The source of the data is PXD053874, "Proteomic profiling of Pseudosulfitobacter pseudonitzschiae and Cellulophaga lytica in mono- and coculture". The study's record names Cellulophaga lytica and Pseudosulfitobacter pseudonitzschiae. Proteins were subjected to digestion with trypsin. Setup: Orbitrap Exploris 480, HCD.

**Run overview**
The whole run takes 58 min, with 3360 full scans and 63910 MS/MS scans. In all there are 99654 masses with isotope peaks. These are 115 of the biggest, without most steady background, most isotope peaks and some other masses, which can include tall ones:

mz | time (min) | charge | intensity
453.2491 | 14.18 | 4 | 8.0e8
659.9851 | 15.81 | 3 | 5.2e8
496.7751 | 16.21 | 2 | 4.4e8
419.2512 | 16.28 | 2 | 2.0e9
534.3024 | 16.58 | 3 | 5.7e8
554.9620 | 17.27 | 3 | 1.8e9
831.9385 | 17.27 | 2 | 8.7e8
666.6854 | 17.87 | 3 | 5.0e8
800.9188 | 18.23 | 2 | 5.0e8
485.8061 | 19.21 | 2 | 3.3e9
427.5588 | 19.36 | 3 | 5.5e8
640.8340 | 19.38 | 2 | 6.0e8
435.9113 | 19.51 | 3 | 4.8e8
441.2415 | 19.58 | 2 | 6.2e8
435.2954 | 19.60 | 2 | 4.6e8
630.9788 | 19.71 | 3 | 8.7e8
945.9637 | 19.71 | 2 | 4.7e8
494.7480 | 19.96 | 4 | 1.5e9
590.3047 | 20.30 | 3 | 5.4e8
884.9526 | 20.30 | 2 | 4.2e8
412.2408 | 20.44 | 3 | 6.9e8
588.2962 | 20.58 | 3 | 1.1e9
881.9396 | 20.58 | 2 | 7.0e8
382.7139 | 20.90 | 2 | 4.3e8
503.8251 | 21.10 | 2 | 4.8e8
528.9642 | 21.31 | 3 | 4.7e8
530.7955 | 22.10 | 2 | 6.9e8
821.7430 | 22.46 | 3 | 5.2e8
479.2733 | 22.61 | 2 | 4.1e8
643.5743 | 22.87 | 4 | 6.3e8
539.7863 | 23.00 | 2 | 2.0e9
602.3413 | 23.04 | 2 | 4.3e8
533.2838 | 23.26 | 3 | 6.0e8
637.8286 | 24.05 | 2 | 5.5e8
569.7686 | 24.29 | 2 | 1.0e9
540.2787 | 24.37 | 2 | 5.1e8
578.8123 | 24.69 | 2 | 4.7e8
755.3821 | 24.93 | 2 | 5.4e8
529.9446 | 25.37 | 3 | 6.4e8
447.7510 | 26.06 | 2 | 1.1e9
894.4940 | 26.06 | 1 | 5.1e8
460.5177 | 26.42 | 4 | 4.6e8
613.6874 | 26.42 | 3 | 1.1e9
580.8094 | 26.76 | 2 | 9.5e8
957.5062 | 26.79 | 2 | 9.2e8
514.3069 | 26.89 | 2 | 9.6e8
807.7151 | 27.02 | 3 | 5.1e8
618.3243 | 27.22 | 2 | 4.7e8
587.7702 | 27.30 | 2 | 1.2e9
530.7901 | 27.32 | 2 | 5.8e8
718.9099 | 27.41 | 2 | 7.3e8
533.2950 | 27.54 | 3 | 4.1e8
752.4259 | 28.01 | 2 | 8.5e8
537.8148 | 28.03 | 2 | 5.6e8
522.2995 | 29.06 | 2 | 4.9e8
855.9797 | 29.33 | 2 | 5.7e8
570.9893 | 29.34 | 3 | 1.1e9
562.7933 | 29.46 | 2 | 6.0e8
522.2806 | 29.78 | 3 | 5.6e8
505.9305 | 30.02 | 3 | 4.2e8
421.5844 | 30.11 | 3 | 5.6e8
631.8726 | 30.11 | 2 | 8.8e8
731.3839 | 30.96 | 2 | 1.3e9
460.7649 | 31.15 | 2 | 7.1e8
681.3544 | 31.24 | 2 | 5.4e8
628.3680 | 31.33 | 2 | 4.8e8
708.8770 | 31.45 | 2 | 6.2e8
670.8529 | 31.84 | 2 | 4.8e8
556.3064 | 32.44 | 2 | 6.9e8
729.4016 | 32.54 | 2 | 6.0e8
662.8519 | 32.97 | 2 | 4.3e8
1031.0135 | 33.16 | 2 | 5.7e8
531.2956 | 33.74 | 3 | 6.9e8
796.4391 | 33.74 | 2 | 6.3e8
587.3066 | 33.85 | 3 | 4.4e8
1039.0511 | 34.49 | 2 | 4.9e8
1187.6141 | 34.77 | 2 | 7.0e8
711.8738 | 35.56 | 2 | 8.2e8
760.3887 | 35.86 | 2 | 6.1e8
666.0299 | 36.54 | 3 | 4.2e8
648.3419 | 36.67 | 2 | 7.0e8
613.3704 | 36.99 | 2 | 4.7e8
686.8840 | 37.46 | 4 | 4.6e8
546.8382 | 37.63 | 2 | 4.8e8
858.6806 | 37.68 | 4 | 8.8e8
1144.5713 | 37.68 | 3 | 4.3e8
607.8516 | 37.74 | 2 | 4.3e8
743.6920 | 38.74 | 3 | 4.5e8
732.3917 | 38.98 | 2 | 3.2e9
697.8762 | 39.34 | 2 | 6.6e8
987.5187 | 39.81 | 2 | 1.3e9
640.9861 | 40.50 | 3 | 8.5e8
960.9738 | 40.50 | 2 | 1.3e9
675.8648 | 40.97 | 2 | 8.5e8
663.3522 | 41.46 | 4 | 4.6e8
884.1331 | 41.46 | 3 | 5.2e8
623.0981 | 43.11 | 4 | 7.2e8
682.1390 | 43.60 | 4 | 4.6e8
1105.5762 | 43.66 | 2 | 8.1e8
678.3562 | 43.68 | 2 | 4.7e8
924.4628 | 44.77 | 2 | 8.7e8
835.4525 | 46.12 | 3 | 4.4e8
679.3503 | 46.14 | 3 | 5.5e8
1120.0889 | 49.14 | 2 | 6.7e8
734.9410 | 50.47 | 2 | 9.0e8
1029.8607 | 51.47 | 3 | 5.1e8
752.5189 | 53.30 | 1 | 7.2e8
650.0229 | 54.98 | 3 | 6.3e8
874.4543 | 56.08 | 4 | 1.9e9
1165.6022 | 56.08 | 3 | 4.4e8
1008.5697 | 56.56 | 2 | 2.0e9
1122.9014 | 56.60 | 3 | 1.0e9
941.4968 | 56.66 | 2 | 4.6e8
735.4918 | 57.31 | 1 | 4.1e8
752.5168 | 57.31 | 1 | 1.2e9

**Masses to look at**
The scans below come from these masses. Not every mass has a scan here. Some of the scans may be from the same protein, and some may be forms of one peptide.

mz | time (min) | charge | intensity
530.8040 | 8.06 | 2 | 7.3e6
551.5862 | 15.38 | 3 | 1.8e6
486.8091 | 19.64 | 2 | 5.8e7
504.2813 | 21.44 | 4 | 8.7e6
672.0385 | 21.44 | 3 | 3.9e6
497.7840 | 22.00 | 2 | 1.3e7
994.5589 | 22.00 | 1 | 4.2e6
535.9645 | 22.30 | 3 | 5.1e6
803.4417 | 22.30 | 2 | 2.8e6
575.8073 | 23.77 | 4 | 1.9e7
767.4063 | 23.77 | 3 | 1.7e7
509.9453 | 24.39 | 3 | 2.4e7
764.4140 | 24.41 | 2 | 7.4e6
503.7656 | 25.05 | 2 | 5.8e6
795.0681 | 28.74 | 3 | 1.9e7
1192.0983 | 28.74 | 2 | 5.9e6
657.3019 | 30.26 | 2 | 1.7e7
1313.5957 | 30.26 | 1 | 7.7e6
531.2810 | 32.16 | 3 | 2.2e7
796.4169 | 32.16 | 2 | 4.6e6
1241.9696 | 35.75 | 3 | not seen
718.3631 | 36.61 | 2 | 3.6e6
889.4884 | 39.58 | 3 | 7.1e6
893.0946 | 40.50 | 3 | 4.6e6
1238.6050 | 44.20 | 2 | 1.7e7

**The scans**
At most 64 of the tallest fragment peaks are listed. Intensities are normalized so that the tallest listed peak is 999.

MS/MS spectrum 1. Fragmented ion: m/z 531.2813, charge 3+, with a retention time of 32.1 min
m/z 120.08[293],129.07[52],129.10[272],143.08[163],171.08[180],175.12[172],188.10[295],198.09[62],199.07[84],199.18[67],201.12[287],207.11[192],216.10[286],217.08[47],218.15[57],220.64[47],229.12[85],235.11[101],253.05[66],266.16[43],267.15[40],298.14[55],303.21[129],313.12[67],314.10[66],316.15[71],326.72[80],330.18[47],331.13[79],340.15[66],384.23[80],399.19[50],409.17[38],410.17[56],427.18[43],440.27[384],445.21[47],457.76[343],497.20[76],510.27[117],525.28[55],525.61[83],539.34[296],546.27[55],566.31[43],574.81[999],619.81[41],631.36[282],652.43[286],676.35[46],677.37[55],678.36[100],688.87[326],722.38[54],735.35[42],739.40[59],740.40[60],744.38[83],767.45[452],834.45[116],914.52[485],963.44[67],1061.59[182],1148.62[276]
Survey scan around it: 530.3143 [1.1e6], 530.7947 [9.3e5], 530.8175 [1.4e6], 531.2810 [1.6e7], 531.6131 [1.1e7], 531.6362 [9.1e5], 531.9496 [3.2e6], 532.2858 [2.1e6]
Peptide: NTDISFFDLVHKR
Estimated confidence: 0.99
Protein: Carboxyl-terminal protease (Celly_0783, F0RCD8)
Fragment matches:
120.08 imm F
175.12 y1
188.10 a2
198.09 b2-H2O
199.07 b2-NH3
201.12 IS internal
207.11 SF-CO internal
216.10 b2
217.08 TD internal
220.64 y3(2+)
229.12 DI internal
235.11 SF internal
266.16 HK internal
298.14 DIS-H2O internal
303.21 y2
313.12 b3-H2O
314.10 b3-NH3
316.15 DIS internal
326.72 y5(2+)
331.13 b3
384.23 y6(2+)
410.17 FFD internal
427.18 b4-NH3
440.27 y3
457.76 y7(2+)
497.20 SFFD internal
525.28 precursor-H2O(3+)
525.61 precursor-NH3(3+)
539.34 y4
574.81 y9(2+)
631.36 y10(2+)
652.43 y5
688.87 y11(2+)
739.40 y12(2+)
767.45 y6
914.52 y7
1061.59 y8
1148.62 y9

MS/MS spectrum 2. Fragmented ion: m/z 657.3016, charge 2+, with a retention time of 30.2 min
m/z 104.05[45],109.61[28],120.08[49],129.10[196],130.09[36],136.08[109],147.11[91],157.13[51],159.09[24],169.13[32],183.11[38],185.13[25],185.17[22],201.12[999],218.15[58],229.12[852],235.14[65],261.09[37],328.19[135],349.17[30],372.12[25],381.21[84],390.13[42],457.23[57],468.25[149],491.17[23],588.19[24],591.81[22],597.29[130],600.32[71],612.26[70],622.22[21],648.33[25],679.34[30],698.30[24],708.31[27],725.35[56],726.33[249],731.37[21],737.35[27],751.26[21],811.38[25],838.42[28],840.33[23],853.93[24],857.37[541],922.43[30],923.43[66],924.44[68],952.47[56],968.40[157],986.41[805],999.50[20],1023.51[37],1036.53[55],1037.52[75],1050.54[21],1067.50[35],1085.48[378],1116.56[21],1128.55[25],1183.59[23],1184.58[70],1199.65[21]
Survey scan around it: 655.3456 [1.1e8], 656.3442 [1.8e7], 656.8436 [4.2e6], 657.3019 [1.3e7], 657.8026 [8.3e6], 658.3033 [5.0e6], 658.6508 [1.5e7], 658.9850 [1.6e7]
Peptide: DLVEMEESYAK
Estimated confidence: 0.99
Protein: Carboxyl-terminal protease (Celly_0783, F0RCD8)
Fragment matches:
104.05 imm M
129.10 y1-H2O
130.09 y1-NH3
136.08 imm Y
147.11 y1
201.12 a2
218.15 y2
229.12 b2
261.09 EM internal
328.19 b3
372.12 EME-H2O internal
381.21 y3
390.13 EME internal
457.23 b4
468.25 y4
597.29 y5
726.33 y6
857.37 y7
968.40 y8-H2O
986.41 y8
1085.48 y9

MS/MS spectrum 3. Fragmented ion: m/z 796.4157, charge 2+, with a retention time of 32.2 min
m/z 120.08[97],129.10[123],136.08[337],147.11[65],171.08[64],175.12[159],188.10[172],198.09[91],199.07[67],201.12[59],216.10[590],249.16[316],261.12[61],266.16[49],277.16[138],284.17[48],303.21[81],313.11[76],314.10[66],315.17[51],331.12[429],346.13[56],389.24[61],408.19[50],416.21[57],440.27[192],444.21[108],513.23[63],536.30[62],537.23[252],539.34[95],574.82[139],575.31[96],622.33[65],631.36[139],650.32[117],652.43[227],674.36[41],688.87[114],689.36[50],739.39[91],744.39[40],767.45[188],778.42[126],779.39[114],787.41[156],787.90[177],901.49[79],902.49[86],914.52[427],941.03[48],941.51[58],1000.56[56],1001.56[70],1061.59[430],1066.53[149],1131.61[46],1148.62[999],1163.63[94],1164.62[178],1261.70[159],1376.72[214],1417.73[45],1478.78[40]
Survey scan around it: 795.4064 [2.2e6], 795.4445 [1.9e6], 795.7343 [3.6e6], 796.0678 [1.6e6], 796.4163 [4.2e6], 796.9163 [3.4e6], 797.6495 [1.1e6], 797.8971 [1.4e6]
Same neutral mass as scan 1, in a different charge state and at about the same time. Recurring here: that scan's y6, y7, y8, y9, y9(2+), y10(2+), y11(2+) and y12(2+).
Peptide: NTDISFFDLVHKR
Estimated confidence: 0.99
Protein: Carboxyl-terminal protease (Celly_0783, F0RCD8)
Fragment matches:
120.08 imm F
175.12 y1
188.10 a2
198.09 b2-H2O
199.07 b2-NH3
201.12 IS internal
216.10 b2
266.16 HK internal
303.21 y2
313.11 b3-H2O
314.10 b3-NH3
331.12 b3
416.21 a4
440.27 y3
444.21 b4
513.23 b5-H2O
539.34 y4
574.82 y9(2+)
631.36 y10(2+)
652.43 y5
688.87 y11(2+)
739.39 y12(2+)
767.45 y6
787.41 precursor-H2O(2+)
787.90 precursor-NH3(2+)
914.52 y7
1061.59 y8
1148.62 y9
1261.70 y10
1376.72 y11

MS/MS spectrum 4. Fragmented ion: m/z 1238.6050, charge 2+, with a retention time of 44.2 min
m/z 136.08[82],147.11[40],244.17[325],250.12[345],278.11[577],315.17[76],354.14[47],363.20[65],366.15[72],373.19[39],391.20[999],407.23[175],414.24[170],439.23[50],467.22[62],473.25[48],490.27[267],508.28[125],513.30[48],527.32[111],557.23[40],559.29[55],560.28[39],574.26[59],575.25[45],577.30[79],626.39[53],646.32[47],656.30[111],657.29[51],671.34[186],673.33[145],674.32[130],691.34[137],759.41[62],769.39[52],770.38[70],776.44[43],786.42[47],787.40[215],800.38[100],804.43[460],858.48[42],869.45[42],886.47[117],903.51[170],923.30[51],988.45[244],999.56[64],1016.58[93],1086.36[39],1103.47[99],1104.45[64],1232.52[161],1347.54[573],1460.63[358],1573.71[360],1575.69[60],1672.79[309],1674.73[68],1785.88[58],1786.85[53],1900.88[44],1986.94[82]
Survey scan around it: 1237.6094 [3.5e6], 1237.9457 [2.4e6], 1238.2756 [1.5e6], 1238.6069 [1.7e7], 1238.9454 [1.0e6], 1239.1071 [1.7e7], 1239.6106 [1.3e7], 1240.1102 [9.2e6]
Peptide: no peptide assigned

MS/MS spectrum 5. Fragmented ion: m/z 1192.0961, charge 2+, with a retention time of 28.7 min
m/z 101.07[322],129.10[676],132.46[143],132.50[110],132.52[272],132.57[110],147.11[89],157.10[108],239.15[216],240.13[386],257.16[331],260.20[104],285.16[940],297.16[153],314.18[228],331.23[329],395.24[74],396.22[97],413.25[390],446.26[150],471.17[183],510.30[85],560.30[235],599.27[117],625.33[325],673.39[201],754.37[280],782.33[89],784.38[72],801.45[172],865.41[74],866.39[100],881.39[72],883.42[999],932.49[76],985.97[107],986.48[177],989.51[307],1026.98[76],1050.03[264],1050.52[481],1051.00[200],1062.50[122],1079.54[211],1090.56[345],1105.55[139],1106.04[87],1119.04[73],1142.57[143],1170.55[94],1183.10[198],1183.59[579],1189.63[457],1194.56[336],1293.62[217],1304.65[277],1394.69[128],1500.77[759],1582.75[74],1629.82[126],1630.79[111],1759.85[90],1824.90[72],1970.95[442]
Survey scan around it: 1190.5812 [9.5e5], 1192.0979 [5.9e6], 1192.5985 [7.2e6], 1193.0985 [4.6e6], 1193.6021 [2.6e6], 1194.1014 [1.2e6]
Peptide: VGQKPDEEPVDVTGMQLNDAIK
Estimated confidence: 0.99
Protein: Carboxyl-terminal protease (Celly_0783, F0RCD8)
Fragment matches:
101.07 imm Q
129.10 a2
147.11 y1
157.10 b2
257.16 a3
260.20 y2
285.16 b3
314.18 GQK internal
331.23 y3
395.24 b4-H2O
396.22 b4-NH3
413.25 b4
446.26 y4
510.30 b5
560.30 y5
625.33 b6
673.39 y6
754.37 b7
801.45 y7
865.41 b8-H2O
866.39 b8-NH3
883.42 b8
932.49 y8
985.97 y18(2+)
986.48 y18(2+) iso1
989.51 y9
1026.98 b19(2+)
1062.50 b20(2+)
1079.54 b10
1090.56 y10
1119.04 b21(2+)
1142.57 y21(2+)
1183.10 precursor-H2O(2+)
1183.59 precursor-NH3(2+)
1189.63 y11
1194.56 b11
1293.62 b12
1304.65 y12
1394.69 b13
1500.77 y14
1582.75 b15
1629.82 y15
1970.95 y18

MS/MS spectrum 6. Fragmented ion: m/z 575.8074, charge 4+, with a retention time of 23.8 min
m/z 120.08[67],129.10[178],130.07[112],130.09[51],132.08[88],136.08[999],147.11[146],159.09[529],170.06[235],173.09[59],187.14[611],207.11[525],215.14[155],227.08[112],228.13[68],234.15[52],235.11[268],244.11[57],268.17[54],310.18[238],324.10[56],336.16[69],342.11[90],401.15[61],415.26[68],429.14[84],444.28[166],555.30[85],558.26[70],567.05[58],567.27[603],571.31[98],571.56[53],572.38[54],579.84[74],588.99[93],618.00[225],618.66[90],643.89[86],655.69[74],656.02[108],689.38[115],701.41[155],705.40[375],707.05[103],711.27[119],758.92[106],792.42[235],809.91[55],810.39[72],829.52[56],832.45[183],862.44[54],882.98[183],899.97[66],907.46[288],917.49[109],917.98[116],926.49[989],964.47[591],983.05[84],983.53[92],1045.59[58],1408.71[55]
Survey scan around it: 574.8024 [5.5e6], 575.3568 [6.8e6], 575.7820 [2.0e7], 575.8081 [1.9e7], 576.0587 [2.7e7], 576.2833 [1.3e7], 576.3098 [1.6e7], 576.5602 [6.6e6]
Peptide: YATISTFDDKLTDKEKPLSK
Estimated confidence: 0.99
Protein: Carboxyl-terminal protease (Celly_0783, F0RCD8)
Fragment matches:
120.08 imm F
129.10 y1-H2O
130.09 y1-NH3
136.08 imm Y
147.11 y1
173.09 AT internal
187.14 TI-CO internal
207.11 a2
215.14 TI internal
234.15 y2
235.11 b2
336.16 b3
415.26 y7(2+)
444.28 y4
555.30 y14(3+)
571.31 precursor-H2O(4+)
571.56 precursor-NH3(4+)
572.38 y5
579.84 y10(2+)
588.99 y15(3+)
618.00 y16(3+)
643.89 y11(2+)
655.69 y17(3+)
656.02 y17(3+) iso1
689.38 y18(3+)
701.41 y6
758.92 y13(2+)
829.52 y7
832.45 y14(2+)
882.98 y15(2+)
917.49 y16-H2O(2+)
917.98 y16-NH3(2+)
926.49 y16(2+)
983.05 y17(2+)
1045.59 y9
Likely co-fragmented peptide: WGDSPNAIYK [z=2] - b2 244.11, y2 310.18, y6 705.40, y7 792.42, y8 907.46, y9 964.47

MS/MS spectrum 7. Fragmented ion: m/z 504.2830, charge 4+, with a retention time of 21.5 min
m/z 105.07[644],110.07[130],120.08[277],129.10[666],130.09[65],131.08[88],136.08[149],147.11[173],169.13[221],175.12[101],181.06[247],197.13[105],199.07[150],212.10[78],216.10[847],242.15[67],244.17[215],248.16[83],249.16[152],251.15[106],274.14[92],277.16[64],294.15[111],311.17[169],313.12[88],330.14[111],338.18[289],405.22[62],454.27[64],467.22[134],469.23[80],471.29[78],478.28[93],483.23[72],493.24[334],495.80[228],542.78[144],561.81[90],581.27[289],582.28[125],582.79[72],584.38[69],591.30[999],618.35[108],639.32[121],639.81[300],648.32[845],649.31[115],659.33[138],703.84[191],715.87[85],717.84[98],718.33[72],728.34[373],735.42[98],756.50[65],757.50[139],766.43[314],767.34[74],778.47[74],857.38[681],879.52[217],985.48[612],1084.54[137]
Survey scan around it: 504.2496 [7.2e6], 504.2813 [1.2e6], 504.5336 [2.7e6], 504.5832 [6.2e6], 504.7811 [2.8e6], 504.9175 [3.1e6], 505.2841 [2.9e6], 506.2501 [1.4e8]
Peptide: SATVKKEDHTYGIINLPK
Estimated confidence: 0.90
Protein: Carboxyl-terminal protease (Celly_0783, F0RCD8)
Fragment matches:
110.07 imm H
129.10 y1-H2O
130.09 y1-NH3
131.08 a2
136.08 imm Y
147.11 y1
244.17 y2
454.27 y4-NH3
471.29 y4
584.38 y5
659.33 b12(2+)
715.87 b13(2+)
Likely co-fragmented peptide: SQNPVKEFNEYR [z=3] - y1 175.12, b2 216.10, b3 330.14, y2 338.18, y3 467.22, y4 581.27, y5 728.34, y6 857.38, y7 985.48, y8 1084.54

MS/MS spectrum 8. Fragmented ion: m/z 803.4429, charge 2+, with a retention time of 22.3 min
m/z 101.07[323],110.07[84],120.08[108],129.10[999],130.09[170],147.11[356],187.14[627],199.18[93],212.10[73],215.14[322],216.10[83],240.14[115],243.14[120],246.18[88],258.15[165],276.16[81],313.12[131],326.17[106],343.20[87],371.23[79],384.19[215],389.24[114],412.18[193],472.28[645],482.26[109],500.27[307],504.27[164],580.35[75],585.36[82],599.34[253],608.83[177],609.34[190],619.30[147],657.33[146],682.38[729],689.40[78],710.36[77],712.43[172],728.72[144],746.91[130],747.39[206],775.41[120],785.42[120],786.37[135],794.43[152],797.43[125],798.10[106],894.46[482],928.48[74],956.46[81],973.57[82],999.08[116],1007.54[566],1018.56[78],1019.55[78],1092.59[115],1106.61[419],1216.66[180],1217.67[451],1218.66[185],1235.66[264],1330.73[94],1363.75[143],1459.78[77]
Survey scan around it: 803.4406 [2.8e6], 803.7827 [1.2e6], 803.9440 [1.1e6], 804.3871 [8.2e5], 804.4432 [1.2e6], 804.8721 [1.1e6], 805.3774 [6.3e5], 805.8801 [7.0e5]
Peptide: EKIEYLNEVVLEK
Estimated confidence: 0.90
Protein: TonB-dependent receptor (Celly_3013, F0RCU8)
Fragment matches:
129.10 y1-H2O
130.09 y1-NH3
147.11 y1
240.14 b2-H2O
258.15 b2
276.16 y2
371.23 b3
389.24 y3
472.28 y8(2+)
482.26 b4-H2O
500.27 b4
1106.61 y9
1235.66 y10
1330.73 b11
1459.78 b12
Likely co-fragmented peptide: TIQPNDDVNKSQSSNDTFPTGMHIAAYKK [z=4] - b2 215.14, b3 343.20, y5 580.35, y9 1018.56, y11 1216.66

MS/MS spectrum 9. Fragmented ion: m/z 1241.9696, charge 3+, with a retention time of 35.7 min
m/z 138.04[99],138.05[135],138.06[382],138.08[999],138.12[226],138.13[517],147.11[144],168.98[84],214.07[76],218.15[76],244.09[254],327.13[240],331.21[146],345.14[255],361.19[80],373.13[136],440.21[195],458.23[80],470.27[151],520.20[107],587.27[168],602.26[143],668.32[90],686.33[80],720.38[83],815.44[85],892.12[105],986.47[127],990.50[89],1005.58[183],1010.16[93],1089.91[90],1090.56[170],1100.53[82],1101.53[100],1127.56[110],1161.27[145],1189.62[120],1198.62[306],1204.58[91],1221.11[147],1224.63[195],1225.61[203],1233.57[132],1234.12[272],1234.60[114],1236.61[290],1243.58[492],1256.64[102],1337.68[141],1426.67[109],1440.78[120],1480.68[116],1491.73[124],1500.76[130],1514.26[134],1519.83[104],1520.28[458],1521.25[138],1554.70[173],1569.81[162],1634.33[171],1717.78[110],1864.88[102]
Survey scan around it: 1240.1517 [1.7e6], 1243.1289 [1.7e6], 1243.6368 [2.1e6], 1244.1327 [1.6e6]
Relative to scan 5, this peptide measures about 1340.71 Da heavier. The peaks in common include scan 5's y1, y10, y11 and y14.
Peptide: DQTIEVGDEIIKVGQKPDEEPVDVTGMQLNDAIK
Estimated confidence: 0.90
Protein: Carboxyl-terminal protease (Celly_0783, F0RCD8)
Fragment matches:
147.11 y1
244.09 b2
327.13 b3-H2O
345.14 b3
440.21 b4-H2O
458.23 b4
587.27 b5
668.32 b6-H2O
686.33 b6
1090.56 y10
1100.53 b10
1101.53 b10 iso1
1189.62 y11
1440.78 b13
1500.76 y14

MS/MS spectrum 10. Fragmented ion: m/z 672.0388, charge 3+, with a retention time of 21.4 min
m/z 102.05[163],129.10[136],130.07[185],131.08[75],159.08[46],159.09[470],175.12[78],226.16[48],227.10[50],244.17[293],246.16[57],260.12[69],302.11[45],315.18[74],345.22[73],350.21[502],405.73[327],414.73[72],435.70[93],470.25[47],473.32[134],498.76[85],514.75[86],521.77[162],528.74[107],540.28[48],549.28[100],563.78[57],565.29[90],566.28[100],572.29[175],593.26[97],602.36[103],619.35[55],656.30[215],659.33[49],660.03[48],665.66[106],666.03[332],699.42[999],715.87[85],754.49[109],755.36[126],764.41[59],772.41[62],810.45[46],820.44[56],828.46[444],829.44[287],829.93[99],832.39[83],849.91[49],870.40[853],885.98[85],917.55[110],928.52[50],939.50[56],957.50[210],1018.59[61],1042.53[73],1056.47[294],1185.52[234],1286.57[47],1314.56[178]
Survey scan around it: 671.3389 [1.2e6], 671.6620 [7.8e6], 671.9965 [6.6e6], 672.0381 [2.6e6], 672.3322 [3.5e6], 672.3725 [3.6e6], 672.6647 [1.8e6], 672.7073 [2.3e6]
The same neutral mass as scan 7, in a different charge state and at about the same time. Recurring here: scan 7's b12(2+), b13(2+) and y2.
Peptide: SATVKKEDHTYGIINLPK
Estimated confidence: 0.99
Protein: Carboxyl-terminal protease (Celly_0783, F0RCD8)
Fragment matches:
102.05 imm E
129.10 y1-H2O
131.08 a2
159.08 b2
226.16 y2-H2O
244.17 y2
260.12 b3
498.76 b9(2+)
540.28 b10-H2O(2+)
549.28 b10(2+)
619.35 y16(3+)
659.33 b12(2+)
666.03 precursor-H2O(3+)
715.87 b13(2+)
754.49 y7
764.41 y13(2+)
772.41 b14(2+)
820.44 b15-H2O(2+)
828.46 y14(2+)
885.98 b16(2+)
917.55 y8
928.52 y16(2+)
1018.59 y9
Likely co-fragmented peptide: TGRPEDVDWEEPEKVAR [z=3] - y1 175.12, y2 246.16, b3 315.18, y3 345.22, y4 473.32, y5 602.36, b6 656.30, y6 699.42, b8 870.40, y8 957.50, b9 1056.47, b10 1185.52, b11 1314.56

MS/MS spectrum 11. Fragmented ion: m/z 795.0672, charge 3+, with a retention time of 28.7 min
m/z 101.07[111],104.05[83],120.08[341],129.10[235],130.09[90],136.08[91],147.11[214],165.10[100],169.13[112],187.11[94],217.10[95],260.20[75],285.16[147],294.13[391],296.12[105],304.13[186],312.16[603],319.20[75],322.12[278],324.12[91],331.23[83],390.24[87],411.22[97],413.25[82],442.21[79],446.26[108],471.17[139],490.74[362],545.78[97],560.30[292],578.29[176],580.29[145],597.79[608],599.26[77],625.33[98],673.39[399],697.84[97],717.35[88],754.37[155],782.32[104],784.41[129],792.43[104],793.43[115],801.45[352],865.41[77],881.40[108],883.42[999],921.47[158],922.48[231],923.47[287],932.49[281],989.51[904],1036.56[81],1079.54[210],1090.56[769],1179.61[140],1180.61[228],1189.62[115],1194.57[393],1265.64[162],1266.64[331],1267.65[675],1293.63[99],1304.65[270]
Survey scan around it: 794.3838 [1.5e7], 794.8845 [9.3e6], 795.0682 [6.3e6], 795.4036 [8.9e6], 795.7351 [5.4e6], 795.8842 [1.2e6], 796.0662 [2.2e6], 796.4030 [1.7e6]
The same neutral mass as scan 5, in a different charge state and at about the same time. The peaks in common include that scan's y5, y6, y7, y8, y9, y10, y11 and y12.
Peptide: VGQKPDEEPVDVTGMQLNDAIK
Estimated confidence: 0.99
Protein: Carboxyl-terminal protease (Celly_0783, F0RCD8)
Fragment matches:
101.07 imm Q
104.05 imm M
129.10 a2
130.09 y1-NH3
147.11 y1
260.20 y2
285.16 b3
312.16 PVD internal
331.23 y3
411.22 PVDV internal
413.25 b4
442.21 b8(2+)
446.26 y4
490.74 b9(2+)
545.78 y10(2+)
560.30 y5
597.79 b11(2+)
625.33 b6
673.39 y6
697.84 b13(2+)
717.35 b14-H2O(2+)
754.37 b7
801.45 y7
865.41 b8-H2O
883.42 b8
932.49 y8
989.51 y9
1079.54 b10
1090.56 y10
1189.62 y11
1194.57 b11
1265.64 a12
1293.63 b12
1304.65 y12

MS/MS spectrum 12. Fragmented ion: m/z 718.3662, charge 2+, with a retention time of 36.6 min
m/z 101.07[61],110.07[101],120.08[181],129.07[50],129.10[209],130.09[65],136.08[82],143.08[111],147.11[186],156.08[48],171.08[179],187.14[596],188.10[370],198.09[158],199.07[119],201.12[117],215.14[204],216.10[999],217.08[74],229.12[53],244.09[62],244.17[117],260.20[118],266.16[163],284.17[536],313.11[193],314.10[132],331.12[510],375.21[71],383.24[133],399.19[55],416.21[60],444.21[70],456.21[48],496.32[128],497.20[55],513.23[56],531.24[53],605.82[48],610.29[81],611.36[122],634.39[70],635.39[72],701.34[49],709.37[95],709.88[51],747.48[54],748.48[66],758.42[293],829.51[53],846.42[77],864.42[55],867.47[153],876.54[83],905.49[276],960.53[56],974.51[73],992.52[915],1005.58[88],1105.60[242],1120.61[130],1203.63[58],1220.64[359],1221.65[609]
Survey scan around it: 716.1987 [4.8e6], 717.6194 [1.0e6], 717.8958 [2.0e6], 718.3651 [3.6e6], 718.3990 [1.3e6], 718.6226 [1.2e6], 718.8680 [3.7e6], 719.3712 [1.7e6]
Compared with scan 3, the neutral mass is about 156.10 Da lighter. The peaks in common include that scan's b2, b3 and b4. Moved by the same mass: that scan's y2 to 147.11 (y1 here), y3 to 284.17 (y2 here), y4 to 383.24 (y3 here), y5 to 496.32 (y4 here), y6 to 611.36 (y5 here).
Peptide: NTDISFFDLVHK
Estimated confidence: 0.99
Protein: Carboxyl-terminal protease (Celly_0783, F0RCD8)
Fragment matches:
110.07 imm H
120.08 imm F
129.10 y1-H2O
130.09 y1-NH3
147.11 y1
188.10 a2
198.09 b2-H2O
199.07 b2-NH3
201.12 IS internal
216.10 b2
217.08 TD internal
229.12 DI internal
266.16 y2-H2O
284.17 y2
313.11 b3-H2O
314.10 b3-NH3
331.12 b3
383.24 y3
416.21 a4
444.21 b4
496.32 y4
497.20 SFFD internal
513.23 b5-H2O
531.24 b5
611.36 y5
758.42 y6
905.49 y7
974.51 y8-H2O
992.52 y8
1105.60 y9
1220.64 y10

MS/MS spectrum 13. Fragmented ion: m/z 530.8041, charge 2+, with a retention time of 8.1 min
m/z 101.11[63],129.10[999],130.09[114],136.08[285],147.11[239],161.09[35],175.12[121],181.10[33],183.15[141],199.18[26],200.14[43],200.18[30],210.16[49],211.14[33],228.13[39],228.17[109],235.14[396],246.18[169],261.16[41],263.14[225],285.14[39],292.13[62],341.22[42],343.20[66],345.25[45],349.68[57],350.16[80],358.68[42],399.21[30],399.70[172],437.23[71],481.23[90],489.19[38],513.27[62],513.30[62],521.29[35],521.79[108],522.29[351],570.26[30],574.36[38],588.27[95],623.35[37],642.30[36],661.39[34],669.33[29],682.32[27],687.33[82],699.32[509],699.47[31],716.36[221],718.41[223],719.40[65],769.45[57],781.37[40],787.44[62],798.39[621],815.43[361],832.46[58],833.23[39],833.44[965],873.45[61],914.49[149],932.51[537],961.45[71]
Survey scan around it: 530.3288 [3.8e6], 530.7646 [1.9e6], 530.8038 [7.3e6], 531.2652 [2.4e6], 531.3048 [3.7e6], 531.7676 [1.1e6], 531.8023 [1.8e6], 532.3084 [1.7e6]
Peptide: KVDGSTQVVK
Estimated confidence: 0.99
Protein: Carboxyl-terminal protease (Celly_0783, F0RCD8)
Fragment matches:
101.11 a1
129.10 y1-H2O
130.09 y1-NH3
147.11 y1
200.14 QV-CO internal
200.18 a2
210.16 b2-H2O
211.14 b2-NH3
228.13 QV internal
228.17 b2
246.18 y2
343.20 b3
345.25 y3
349.68 b7-H2O(2+)
350.16 b7-NH3(2+)
358.68 b7(2+)
399.21 b8-H2O(2+)
522.29 precursor-NH3(2+)
574.36 y5
661.39 y6
716.36 b7
718.41 y7
787.44 a8
815.43 b8
833.44 y8
914.49 b9
932.51 y9

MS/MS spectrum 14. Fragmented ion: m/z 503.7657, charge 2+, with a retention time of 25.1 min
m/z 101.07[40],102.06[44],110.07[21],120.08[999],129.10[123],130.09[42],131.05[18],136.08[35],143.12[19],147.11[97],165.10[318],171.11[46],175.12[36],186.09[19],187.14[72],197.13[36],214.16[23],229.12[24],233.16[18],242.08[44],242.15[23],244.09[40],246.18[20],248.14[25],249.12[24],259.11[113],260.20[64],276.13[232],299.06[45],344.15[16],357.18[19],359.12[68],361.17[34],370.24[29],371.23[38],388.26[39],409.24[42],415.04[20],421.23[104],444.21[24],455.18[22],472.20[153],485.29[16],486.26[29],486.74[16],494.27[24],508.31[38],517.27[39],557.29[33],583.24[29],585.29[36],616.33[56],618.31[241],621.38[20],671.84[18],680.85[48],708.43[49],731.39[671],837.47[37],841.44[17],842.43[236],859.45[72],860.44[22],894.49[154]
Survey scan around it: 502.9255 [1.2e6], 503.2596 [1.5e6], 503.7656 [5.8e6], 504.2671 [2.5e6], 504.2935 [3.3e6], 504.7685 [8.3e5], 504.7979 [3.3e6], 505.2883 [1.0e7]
Peptide: FQIDDQIK
Estimated confidence: 0.95
Protein: Carboxyl-terminal protease (Celly_0783, F0RCD8)
Fragment matches:
101.07 imm Q
120.08 imm F
129.10 y1-H2O
130.09 y1-NH3
147.11 y1
214.16 QI-CO internal
229.12 ID internal
242.15 QI internal
244.09 DQ internal
248.14 a2
259.11 b2-NH3
260.20 y2
276.13 b2
344.15 IDD internal
357.18 QID internal
359.12 DDQ internal
370.24 y3-H2O
371.23 y3-NH3
388.26 y3
421.23 y7-H2O(2+)
472.20 QIDD internal
486.26 y4-NH3
618.31 y5
731.39 y6
841.44 y7-H2O
842.43 y7-NH3
859.45 y7

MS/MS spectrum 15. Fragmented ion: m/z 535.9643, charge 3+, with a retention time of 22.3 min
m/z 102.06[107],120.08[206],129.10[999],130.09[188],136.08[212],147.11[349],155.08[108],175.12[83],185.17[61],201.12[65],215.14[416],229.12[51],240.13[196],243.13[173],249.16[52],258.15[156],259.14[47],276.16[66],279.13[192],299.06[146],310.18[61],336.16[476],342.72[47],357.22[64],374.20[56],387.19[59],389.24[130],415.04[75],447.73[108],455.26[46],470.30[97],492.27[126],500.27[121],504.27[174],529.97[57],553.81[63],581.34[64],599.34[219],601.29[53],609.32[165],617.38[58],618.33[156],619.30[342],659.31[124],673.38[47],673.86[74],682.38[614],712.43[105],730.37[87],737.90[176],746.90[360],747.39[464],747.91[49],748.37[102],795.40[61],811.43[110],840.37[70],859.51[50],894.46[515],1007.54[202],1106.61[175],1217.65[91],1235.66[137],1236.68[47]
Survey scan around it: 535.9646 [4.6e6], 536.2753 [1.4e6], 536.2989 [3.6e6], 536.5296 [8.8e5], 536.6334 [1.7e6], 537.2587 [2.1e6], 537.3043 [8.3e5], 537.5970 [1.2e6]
Same neutral mass as scan 8, at another charge and at about the same time. The peaks in common include scan 8's b2, b4, y1, y3, y9 and y10.
Peptide: EKIEYLNEVVLEK
Estimated confidence: 0.60
Protein: TonB-dependent receptor (Celly_3013, F0RCU8), if the peptide is right
Fragment matches:
102.06 a1
129.10 y1-H2O
130.09 y1-NH3
136.08 imm Y
147.11 y1
240.13 b2-H2O
258.15 b2
389.24 y3
470.30 y4-H2O
500.27 b4
553.81 y9(2+)
609.32 b10(2+)
618.33 y10(2+)
1106.61 y9
1217.65 b10
1235.66 y10

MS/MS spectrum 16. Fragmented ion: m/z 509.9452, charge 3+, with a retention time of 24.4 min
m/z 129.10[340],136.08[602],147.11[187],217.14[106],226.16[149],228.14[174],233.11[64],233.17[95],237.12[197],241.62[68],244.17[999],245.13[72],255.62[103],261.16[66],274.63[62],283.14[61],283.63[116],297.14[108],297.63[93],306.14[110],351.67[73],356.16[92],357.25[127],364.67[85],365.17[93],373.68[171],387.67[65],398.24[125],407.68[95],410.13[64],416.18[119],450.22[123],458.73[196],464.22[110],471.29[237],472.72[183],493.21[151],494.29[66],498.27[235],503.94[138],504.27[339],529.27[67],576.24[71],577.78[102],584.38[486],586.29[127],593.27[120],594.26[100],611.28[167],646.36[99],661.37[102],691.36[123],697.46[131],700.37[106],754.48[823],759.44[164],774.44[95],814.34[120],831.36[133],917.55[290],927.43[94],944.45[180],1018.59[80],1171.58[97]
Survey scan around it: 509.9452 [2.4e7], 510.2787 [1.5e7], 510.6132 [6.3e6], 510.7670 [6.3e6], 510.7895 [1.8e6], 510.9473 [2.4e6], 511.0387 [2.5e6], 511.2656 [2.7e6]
Against scan 10, the neutral mass is about 486.28 Da lighter. Recurring here: that scan's y2, y7, y8 and y9. Moved by the same mass, divided by the ion's charge: that scan's b9(2+) to 255.62 (b4(2+) here), b10(2+) to 306.14 (b5(2+) here), b12(2+) to 416.18 (b7(2+) here), b13(2+) to 472.72 (b8(2+) here), b14(2+) to 529.27 (b9(2+) here).
Peptide: KEDHTYGIINLPK
Estimated confidence: 0.99
Protein: Carboxyl-terminal protease (Celly_0783, F0RCD8)
Fragment matches:
129.10 y1-H2O
136.08 imm Y
147.11 y1
226.16 y2-H2O
228.14 IN internal
244.17 y2
255.62 b4(2+)
297.14 b5-H2O(2+)
297.63 b5-NH3(2+)
306.14 b5(2+)
357.25 y3
387.67 b6(2+)
398.24 GIIN internal
407.68 b7-NH3(2+)
416.18 b7(2+)
464.22 b8-NH3(2+)
471.29 y4
472.72 b8(2+)
493.21 b4-NH3
503.94 precursor-H2O(3+)
504.27 precursor-NH3(3+)
529.27 b9(2+)
577.78 b10-NH3(2+)
584.38 y5
586.29 b10(2+)
593.27 b5-H2O
594.26 b5-NH3
611.28 b5
691.36 b12(2+)
697.46 y6
700.37 y12(2+)
754.48 y7
814.34 b7-NH3
831.36 b7
917.55 y8
927.43 b8-NH3
944.45 b8
1018.59 y9
1171.58 b10

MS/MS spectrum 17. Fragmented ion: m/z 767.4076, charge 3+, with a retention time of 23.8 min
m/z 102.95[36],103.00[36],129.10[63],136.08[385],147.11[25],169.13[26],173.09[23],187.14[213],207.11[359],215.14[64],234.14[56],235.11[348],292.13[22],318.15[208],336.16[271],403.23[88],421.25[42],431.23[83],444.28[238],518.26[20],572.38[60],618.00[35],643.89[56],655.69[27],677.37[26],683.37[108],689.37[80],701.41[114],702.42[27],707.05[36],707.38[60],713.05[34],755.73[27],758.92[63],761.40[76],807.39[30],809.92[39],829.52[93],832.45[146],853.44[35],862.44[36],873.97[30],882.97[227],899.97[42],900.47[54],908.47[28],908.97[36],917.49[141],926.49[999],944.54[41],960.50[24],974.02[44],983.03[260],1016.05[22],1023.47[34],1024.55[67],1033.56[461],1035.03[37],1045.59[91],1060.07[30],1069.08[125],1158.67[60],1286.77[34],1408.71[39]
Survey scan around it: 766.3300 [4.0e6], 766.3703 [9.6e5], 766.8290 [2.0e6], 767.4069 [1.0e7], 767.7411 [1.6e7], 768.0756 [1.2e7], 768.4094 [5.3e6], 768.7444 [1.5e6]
The same neutral mass as scan 6, at another charge and at about the same time. Recurring here: scan 6's y11(2+), y13(2+), y14(2+), y15(2+), y16(2+), y17(2+), y17(3+) and y18(3+).
Peptide: YATISTFDDKLTDKEKPLSK
Estimated confidence: 0.99
Protein: Carboxyl-terminal protease (Celly_0783, F0RCD8)
Fragment matches:
129.10 y1-H2O
136.08 imm Y
147.11 y1
173.09 AT internal
187.14 TI-CO internal
207.11 a2
215.14 TI internal
234.14 y2
235.11 b2
318.15 b3-H2O
336.16 b3
431.23 b4-H2O
444.28 y4
518.26 b5-H2O
572.38 y5
643.89 y11(2+)
655.69 y17(3+)
689.37 y18(3+)
713.05 y19(3+)
758.92 y13(2+)
761.40 precursor-H2O(3+)
829.52 y7
832.45 y14(2+)
873.97 y15-H2O(2+)
882.97 y15(2+)
917.49 y16-H2O(2+)
926.49 y16(2+)
944.54 y8
974.02 y17-H2O(2+)
983.03 y17(2+)
1024.55 y18-H2O(2+)
1033.56 y18(2+)
1045.59 y9
1060.07 y19-H2O(2+)
1069.08 y19(2+)
1158.67 y10
1286.77 y11

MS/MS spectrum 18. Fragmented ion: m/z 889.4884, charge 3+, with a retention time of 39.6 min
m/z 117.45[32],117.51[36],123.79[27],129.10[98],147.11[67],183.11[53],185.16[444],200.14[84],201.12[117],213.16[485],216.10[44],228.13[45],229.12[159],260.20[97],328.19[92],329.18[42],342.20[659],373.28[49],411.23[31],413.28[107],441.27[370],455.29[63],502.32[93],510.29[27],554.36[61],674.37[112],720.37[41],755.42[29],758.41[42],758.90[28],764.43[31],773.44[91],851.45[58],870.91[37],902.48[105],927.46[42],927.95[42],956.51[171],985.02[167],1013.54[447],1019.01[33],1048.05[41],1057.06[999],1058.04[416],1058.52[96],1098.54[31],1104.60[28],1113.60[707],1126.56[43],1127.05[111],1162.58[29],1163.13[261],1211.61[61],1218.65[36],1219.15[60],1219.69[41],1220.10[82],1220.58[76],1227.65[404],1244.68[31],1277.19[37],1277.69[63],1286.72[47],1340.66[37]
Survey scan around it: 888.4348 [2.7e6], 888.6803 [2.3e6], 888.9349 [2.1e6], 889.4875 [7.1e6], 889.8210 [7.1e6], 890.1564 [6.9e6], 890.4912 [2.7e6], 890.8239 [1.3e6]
Peptide: IVEVISGGPIWRDQTIEVGDEIIK
Estimated confidence: 0.99
Protein: Carboxyl-terminal protease (Celly_0783, F0RCD8)
Fragment matches:
129.10 y1-H2O
147.11 y1
183.11 IS-H2O internal
185.16 a2
201.12 IS internal
213.16 b2
229.12 VE internal
260.20 y2
328.19 VEV internal
342.20 b3
373.28 y3
413.28 a4
441.27 b4
502.32 y4
554.36 b5
674.37 y6
755.42 b8
773.44 y7
851.45 y14(2+)
902.48 y8
956.51 y16(2+)
985.02 y17(2+)
1013.54 y18(2+)
1048.05 y19-H2O(2+)
1057.06 y19(2+)
1104.60 y20-H2O(2+)
1113.60 y20(2+)
1163.13 y21(2+)
1218.65 y22-H2O(2+)
1219.15 y22-H2O(2+) iso1
1227.65 y22(2+)
1244.68 y11
1277.19 y23(2+)
1277.69 y23(2+) iso1

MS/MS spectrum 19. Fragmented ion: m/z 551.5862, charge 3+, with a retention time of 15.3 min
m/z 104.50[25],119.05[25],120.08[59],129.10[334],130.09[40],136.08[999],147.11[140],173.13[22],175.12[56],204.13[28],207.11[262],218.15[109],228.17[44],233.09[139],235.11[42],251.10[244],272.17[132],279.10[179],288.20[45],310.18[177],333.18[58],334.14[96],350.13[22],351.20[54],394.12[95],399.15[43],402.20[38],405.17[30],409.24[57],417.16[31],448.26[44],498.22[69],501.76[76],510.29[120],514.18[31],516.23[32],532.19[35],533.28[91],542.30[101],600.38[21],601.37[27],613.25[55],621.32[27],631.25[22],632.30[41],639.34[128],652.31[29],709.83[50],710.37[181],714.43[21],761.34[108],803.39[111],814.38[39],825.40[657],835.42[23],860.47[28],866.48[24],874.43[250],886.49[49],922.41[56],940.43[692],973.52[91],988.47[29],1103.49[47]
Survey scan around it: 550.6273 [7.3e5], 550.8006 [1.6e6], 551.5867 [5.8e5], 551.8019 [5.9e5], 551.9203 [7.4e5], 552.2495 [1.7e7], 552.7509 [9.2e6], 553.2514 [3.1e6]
Peptide: no confident match

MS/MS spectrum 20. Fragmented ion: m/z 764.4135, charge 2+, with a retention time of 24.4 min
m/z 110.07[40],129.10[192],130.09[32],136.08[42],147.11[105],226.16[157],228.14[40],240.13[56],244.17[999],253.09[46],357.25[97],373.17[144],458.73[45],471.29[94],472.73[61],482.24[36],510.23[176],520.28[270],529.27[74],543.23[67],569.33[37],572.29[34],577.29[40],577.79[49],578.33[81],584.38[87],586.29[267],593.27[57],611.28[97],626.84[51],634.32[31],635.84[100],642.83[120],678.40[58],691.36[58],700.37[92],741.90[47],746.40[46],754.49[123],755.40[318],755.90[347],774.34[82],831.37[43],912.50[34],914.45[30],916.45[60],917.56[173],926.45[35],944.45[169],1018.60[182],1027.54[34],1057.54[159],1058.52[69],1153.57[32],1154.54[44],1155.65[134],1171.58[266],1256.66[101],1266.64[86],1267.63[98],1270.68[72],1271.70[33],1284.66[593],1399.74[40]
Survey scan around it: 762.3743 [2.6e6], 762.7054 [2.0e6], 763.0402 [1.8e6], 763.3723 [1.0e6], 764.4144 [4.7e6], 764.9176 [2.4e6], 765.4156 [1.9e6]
The same neutral mass as scan 16, at another charge and at about the same time. Recurring here: scan 16's y2, y3, y4, y5, y7, y8, y9 and y12(2+).
Peptide: KEDHTYGIINLPK
Estimated confidence: 0.99
Protein: Carboxyl-terminal protease (Celly_0783, F0RCD8)
Fragment matches:
110.07 imm H
129.10 y1-H2O
130.09 y1-NH3
136.08 imm Y
147.11 y1
226.16 y2-H2O
228.14 IN internal
240.13 b2-H2O
244.17 y2
253.09 DH internal
357.25 y3
373.17 b3
471.29 y4
472.73 b8(2+)
510.23 b4
529.27 b9(2+)
569.33 y10-H2O(2+)
577.29 b10-H2O(2+)
577.79 b10-H2O(2+) iso1
578.33 y10(2+)
584.38 y5
586.29 b10(2+)
593.27 b5-H2O
611.28 b5
626.84 y11-H2O(2+)
634.32 b11-NH3(2+)
635.84 y11(2+)
642.83 b11(2+)
691.36 b12(2+)
700.37 y12(2+)
754.49 y7
755.40 precursor-H2O(2+)
755.90 precursor-NH3(2+)
774.34 b6
831.37 b7
916.45 a8
917.56 y8
926.45 b8-H2O
944.45 b8
1018.60 y9
1057.54 b9
1153.57 b10-H2O
1154.54 b10-NH3
1155.65 y10
1171.58 b10
1256.66 a11
1266.64 b11-H2O
1267.63 b11-NH3
1270.68 y11
1284.66 b11
1399.74 y12

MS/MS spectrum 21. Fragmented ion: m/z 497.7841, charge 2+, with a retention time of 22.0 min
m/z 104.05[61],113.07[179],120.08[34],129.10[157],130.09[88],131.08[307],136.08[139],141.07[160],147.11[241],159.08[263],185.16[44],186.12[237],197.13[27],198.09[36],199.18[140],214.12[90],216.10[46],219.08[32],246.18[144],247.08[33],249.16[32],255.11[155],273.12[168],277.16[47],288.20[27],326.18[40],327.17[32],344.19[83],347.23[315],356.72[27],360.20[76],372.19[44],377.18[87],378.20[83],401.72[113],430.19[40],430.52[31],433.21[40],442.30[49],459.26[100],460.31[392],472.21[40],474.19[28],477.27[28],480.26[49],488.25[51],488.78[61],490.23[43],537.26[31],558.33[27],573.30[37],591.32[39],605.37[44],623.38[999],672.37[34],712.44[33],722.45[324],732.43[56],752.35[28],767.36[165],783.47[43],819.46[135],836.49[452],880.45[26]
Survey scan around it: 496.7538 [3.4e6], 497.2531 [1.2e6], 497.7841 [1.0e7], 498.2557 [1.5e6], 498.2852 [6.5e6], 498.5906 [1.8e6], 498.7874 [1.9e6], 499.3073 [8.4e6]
Peptide: GTNVYLTVK
Estimated confidence: 0.99
Protein: Carboxyl-terminal protease (Celly_0783, F0RCD8)
Fragment matches:
129.10 y1-H2O
130.09 y1-NH3
131.08 a2
136.08 imm Y
141.07 b2-H2O
147.11 y1
159.08 b2
186.12 NV-CO internal
198.09 TN-H2O internal
214.12 NV internal
216.10 TN internal
246.18 y2
249.16 YL-CO internal
255.11 b3-H2O
273.12 b3
277.16 YL internal
344.19 a4
347.23 y3
372.19 b4
377.18 NVY internal
378.20 YLT internal
442.30 y4-H2O
460.31 y4
477.27 VYLT internal
488.78 precursor-H2O(2+)
605.37 y5-H2O
623.38 y5
722.45 y6
819.46 y7-NH3
836.49 y7

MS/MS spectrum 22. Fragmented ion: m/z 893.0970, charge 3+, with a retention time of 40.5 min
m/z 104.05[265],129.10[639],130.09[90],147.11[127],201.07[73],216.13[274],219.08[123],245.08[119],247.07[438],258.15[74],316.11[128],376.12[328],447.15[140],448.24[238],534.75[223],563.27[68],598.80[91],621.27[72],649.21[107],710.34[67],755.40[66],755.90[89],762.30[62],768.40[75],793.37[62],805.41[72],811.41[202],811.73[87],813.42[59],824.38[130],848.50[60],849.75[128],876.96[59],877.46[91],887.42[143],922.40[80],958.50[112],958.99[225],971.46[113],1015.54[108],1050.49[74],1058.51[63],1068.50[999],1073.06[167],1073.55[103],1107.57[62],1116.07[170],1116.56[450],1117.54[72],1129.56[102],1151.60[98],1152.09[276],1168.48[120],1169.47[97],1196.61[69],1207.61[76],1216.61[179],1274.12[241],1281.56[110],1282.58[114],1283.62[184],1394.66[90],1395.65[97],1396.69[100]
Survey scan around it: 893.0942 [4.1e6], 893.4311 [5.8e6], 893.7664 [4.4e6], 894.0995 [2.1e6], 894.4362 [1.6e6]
Peptide: MDEASDIYKDILSKPFNFDTAEK
Estimated confidence: 0.99
Protein: Carboxyl-terminal protease (Celly_0783, F0RCD8)
Fragment matches:
104.05 imm M
129.10 y1-H2O
130.09 y1-NH3
147.11 y1
216.13 SK internal
219.08 a2
245.08 DE internal
247.07 b2
258.15 y2-H2O
316.11 DEA internal
376.12 b3
447.15 b4
448.24 y4
534.75 y9(2+)
563.27 y5
598.80 y10(2+)
621.27 PFNFD internal
649.21 b6
710.34 y6
755.40 y13(2+)
755.90 y13(2+) iso1
762.30 b7
805.41 b14(2+)
824.38 y7
876.96 y15(2+)
877.46 y15(2+) iso1
887.42 precursor-NH3(3+)
958.50 y16(2+)
971.46 y8
1050.49 y9-H2O
1068.50 y9
1107.57 y19-NH3(2+)
1116.07 y19(2+)
1151.60 y20(2+)
1168.48 b10
1196.61 y10
1207.61 y21-NH3(2+)
1281.56 b11
1282.58 b11 iso1
1283.62 y11
1394.66 b12
1396.69 y12

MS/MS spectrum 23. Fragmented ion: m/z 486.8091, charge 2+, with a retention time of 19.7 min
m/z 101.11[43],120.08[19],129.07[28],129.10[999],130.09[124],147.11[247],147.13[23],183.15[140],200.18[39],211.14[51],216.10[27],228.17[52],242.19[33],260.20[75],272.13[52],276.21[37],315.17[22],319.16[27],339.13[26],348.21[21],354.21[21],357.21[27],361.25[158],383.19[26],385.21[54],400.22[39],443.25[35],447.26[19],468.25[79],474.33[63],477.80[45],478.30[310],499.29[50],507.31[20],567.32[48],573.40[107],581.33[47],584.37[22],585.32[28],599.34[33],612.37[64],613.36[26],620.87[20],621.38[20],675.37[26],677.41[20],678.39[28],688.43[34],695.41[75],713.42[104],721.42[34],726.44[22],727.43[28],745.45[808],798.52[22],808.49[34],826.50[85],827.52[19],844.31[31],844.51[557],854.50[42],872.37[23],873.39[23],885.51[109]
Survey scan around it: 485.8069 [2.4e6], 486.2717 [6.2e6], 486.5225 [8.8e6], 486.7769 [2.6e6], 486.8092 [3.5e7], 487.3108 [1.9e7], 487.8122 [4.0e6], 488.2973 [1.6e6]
Peptide: KVEDLKLK
Estimated confidence: 0.70
Could also be: KVEDLLKK, 0.05
Fragment matches for the first candidate:
101.11 a1
129.10 y1-H2O
130.09 y1-NH3
147.11 y1
200.18 a2
211.14 b2-NH3
228.17 b2
242.19 y2-H2O
260.20 y2
348.21 b6-H2O(2+)
357.21 b3
477.80 precursor-H2O(2+)
478.30 precursor-NH3(2+)
567.32 b5-H2O
585.32 b5
695.41 b6-H2O
713.42 b6
727.43 y6-H2O
745.45 y6
808.49 b7-H2O
826.50 b7
844.51 y7
Likely co-fragmented peptide: TNQGTSINLKPIVEKGDK [z=4] - b2 216.10, y3 319.16, y4 447.26, y6 675.37, y8 885.51

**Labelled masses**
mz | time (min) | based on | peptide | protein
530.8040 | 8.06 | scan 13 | KVDGSTQVVK | Carboxyl-terminal protease (F0RCD8)
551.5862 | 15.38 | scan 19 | unassigned | -
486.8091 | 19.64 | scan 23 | KVEDLKLK (uncertain) | -
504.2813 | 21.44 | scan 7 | SATVKKEDHTYGIINLPK | Carboxyl-terminal protease (F0RCD8)
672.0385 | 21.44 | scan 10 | SATVKKEDHTYGIINLPK | Carboxyl-terminal protease (F0RCD8)
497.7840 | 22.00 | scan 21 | GTNVYLTVK | Carboxyl-terminal protease (F0RCD8)
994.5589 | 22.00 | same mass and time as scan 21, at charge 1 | GTNVYLTVK | Carboxyl-terminal protease (F0RCD8)
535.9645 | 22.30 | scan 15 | EKIEYLNEVVLEK (uncertain) | TonB-dependent receptor (F0RCU8), if the peptide is right
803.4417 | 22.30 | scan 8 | EKIEYLNEVVLEK | TonB-dependent receptor (F0RCU8)
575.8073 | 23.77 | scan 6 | YATISTFDDKLTDKEKPLSK | Carboxyl-terminal protease (F0RCD8)
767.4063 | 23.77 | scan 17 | YATISTFDDKLTDKEKPLSK | Carboxyl-terminal protease (F0RCD8)
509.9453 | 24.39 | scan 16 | KEDHTYGIINLPK | Carboxyl-terminal protease (F0RCD8)
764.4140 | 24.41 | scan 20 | KEDHTYGIINLPK | Carboxyl-terminal protease (F0RCD8)
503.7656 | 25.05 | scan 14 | FQIDDQIK | Carboxyl-terminal protease (F0RCD8)
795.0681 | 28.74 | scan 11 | VGQKPDEEPVDVTGMQLNDAIK | Carboxyl-terminal protease (F0RCD8)
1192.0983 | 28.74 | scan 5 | VGQKPDEEPVDVTGMQLNDAIK | Carboxyl-terminal protease (F0RCD8)
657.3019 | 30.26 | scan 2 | DLVEMEESYAK | Carboxyl-terminal protease (F0RCD8)
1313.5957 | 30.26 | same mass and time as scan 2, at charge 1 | DLVEMEESYAK | Carboxyl-terminal protease (F0RCD8)
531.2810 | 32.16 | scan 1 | NTDISFFDLVHKR | Carboxyl-terminal protease (F0RCD8)
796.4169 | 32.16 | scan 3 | NTDISFFDLVHKR | Carboxyl-terminal protease (F0RCD8)
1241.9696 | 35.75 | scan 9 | DQTIEVGDEIIKVGQKPDEEPVDVTGMQLNDAIK | Carboxyl-terminal protease (F0RCD8)
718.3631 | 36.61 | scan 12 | NTDISFFDLVHK | Carboxyl-terminal protease (F0RCD8)
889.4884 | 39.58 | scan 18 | IVEVISGGPIWRDQTIEVGDEIIK | Carboxyl-terminal protease (F0RCD8)
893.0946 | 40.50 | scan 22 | MDEASDIYKDILSKPFNFDTAEK | Carboxyl-terminal protease (F0RCD8)
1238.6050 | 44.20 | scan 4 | unassigned | -

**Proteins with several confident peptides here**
- Scans 1, 2, 3, 5, 6, 7, 9, 10, 11, 12, 13, 14, 16, 17, 18, 20, 21 and 22: 13 peptides of Carboxyl-terminal protease (Celly_0783, F0RCD8). These scans cover residues 92-112, 117-139, 166-185, 267-312, 319-337 and 341-369 of its 708 residues.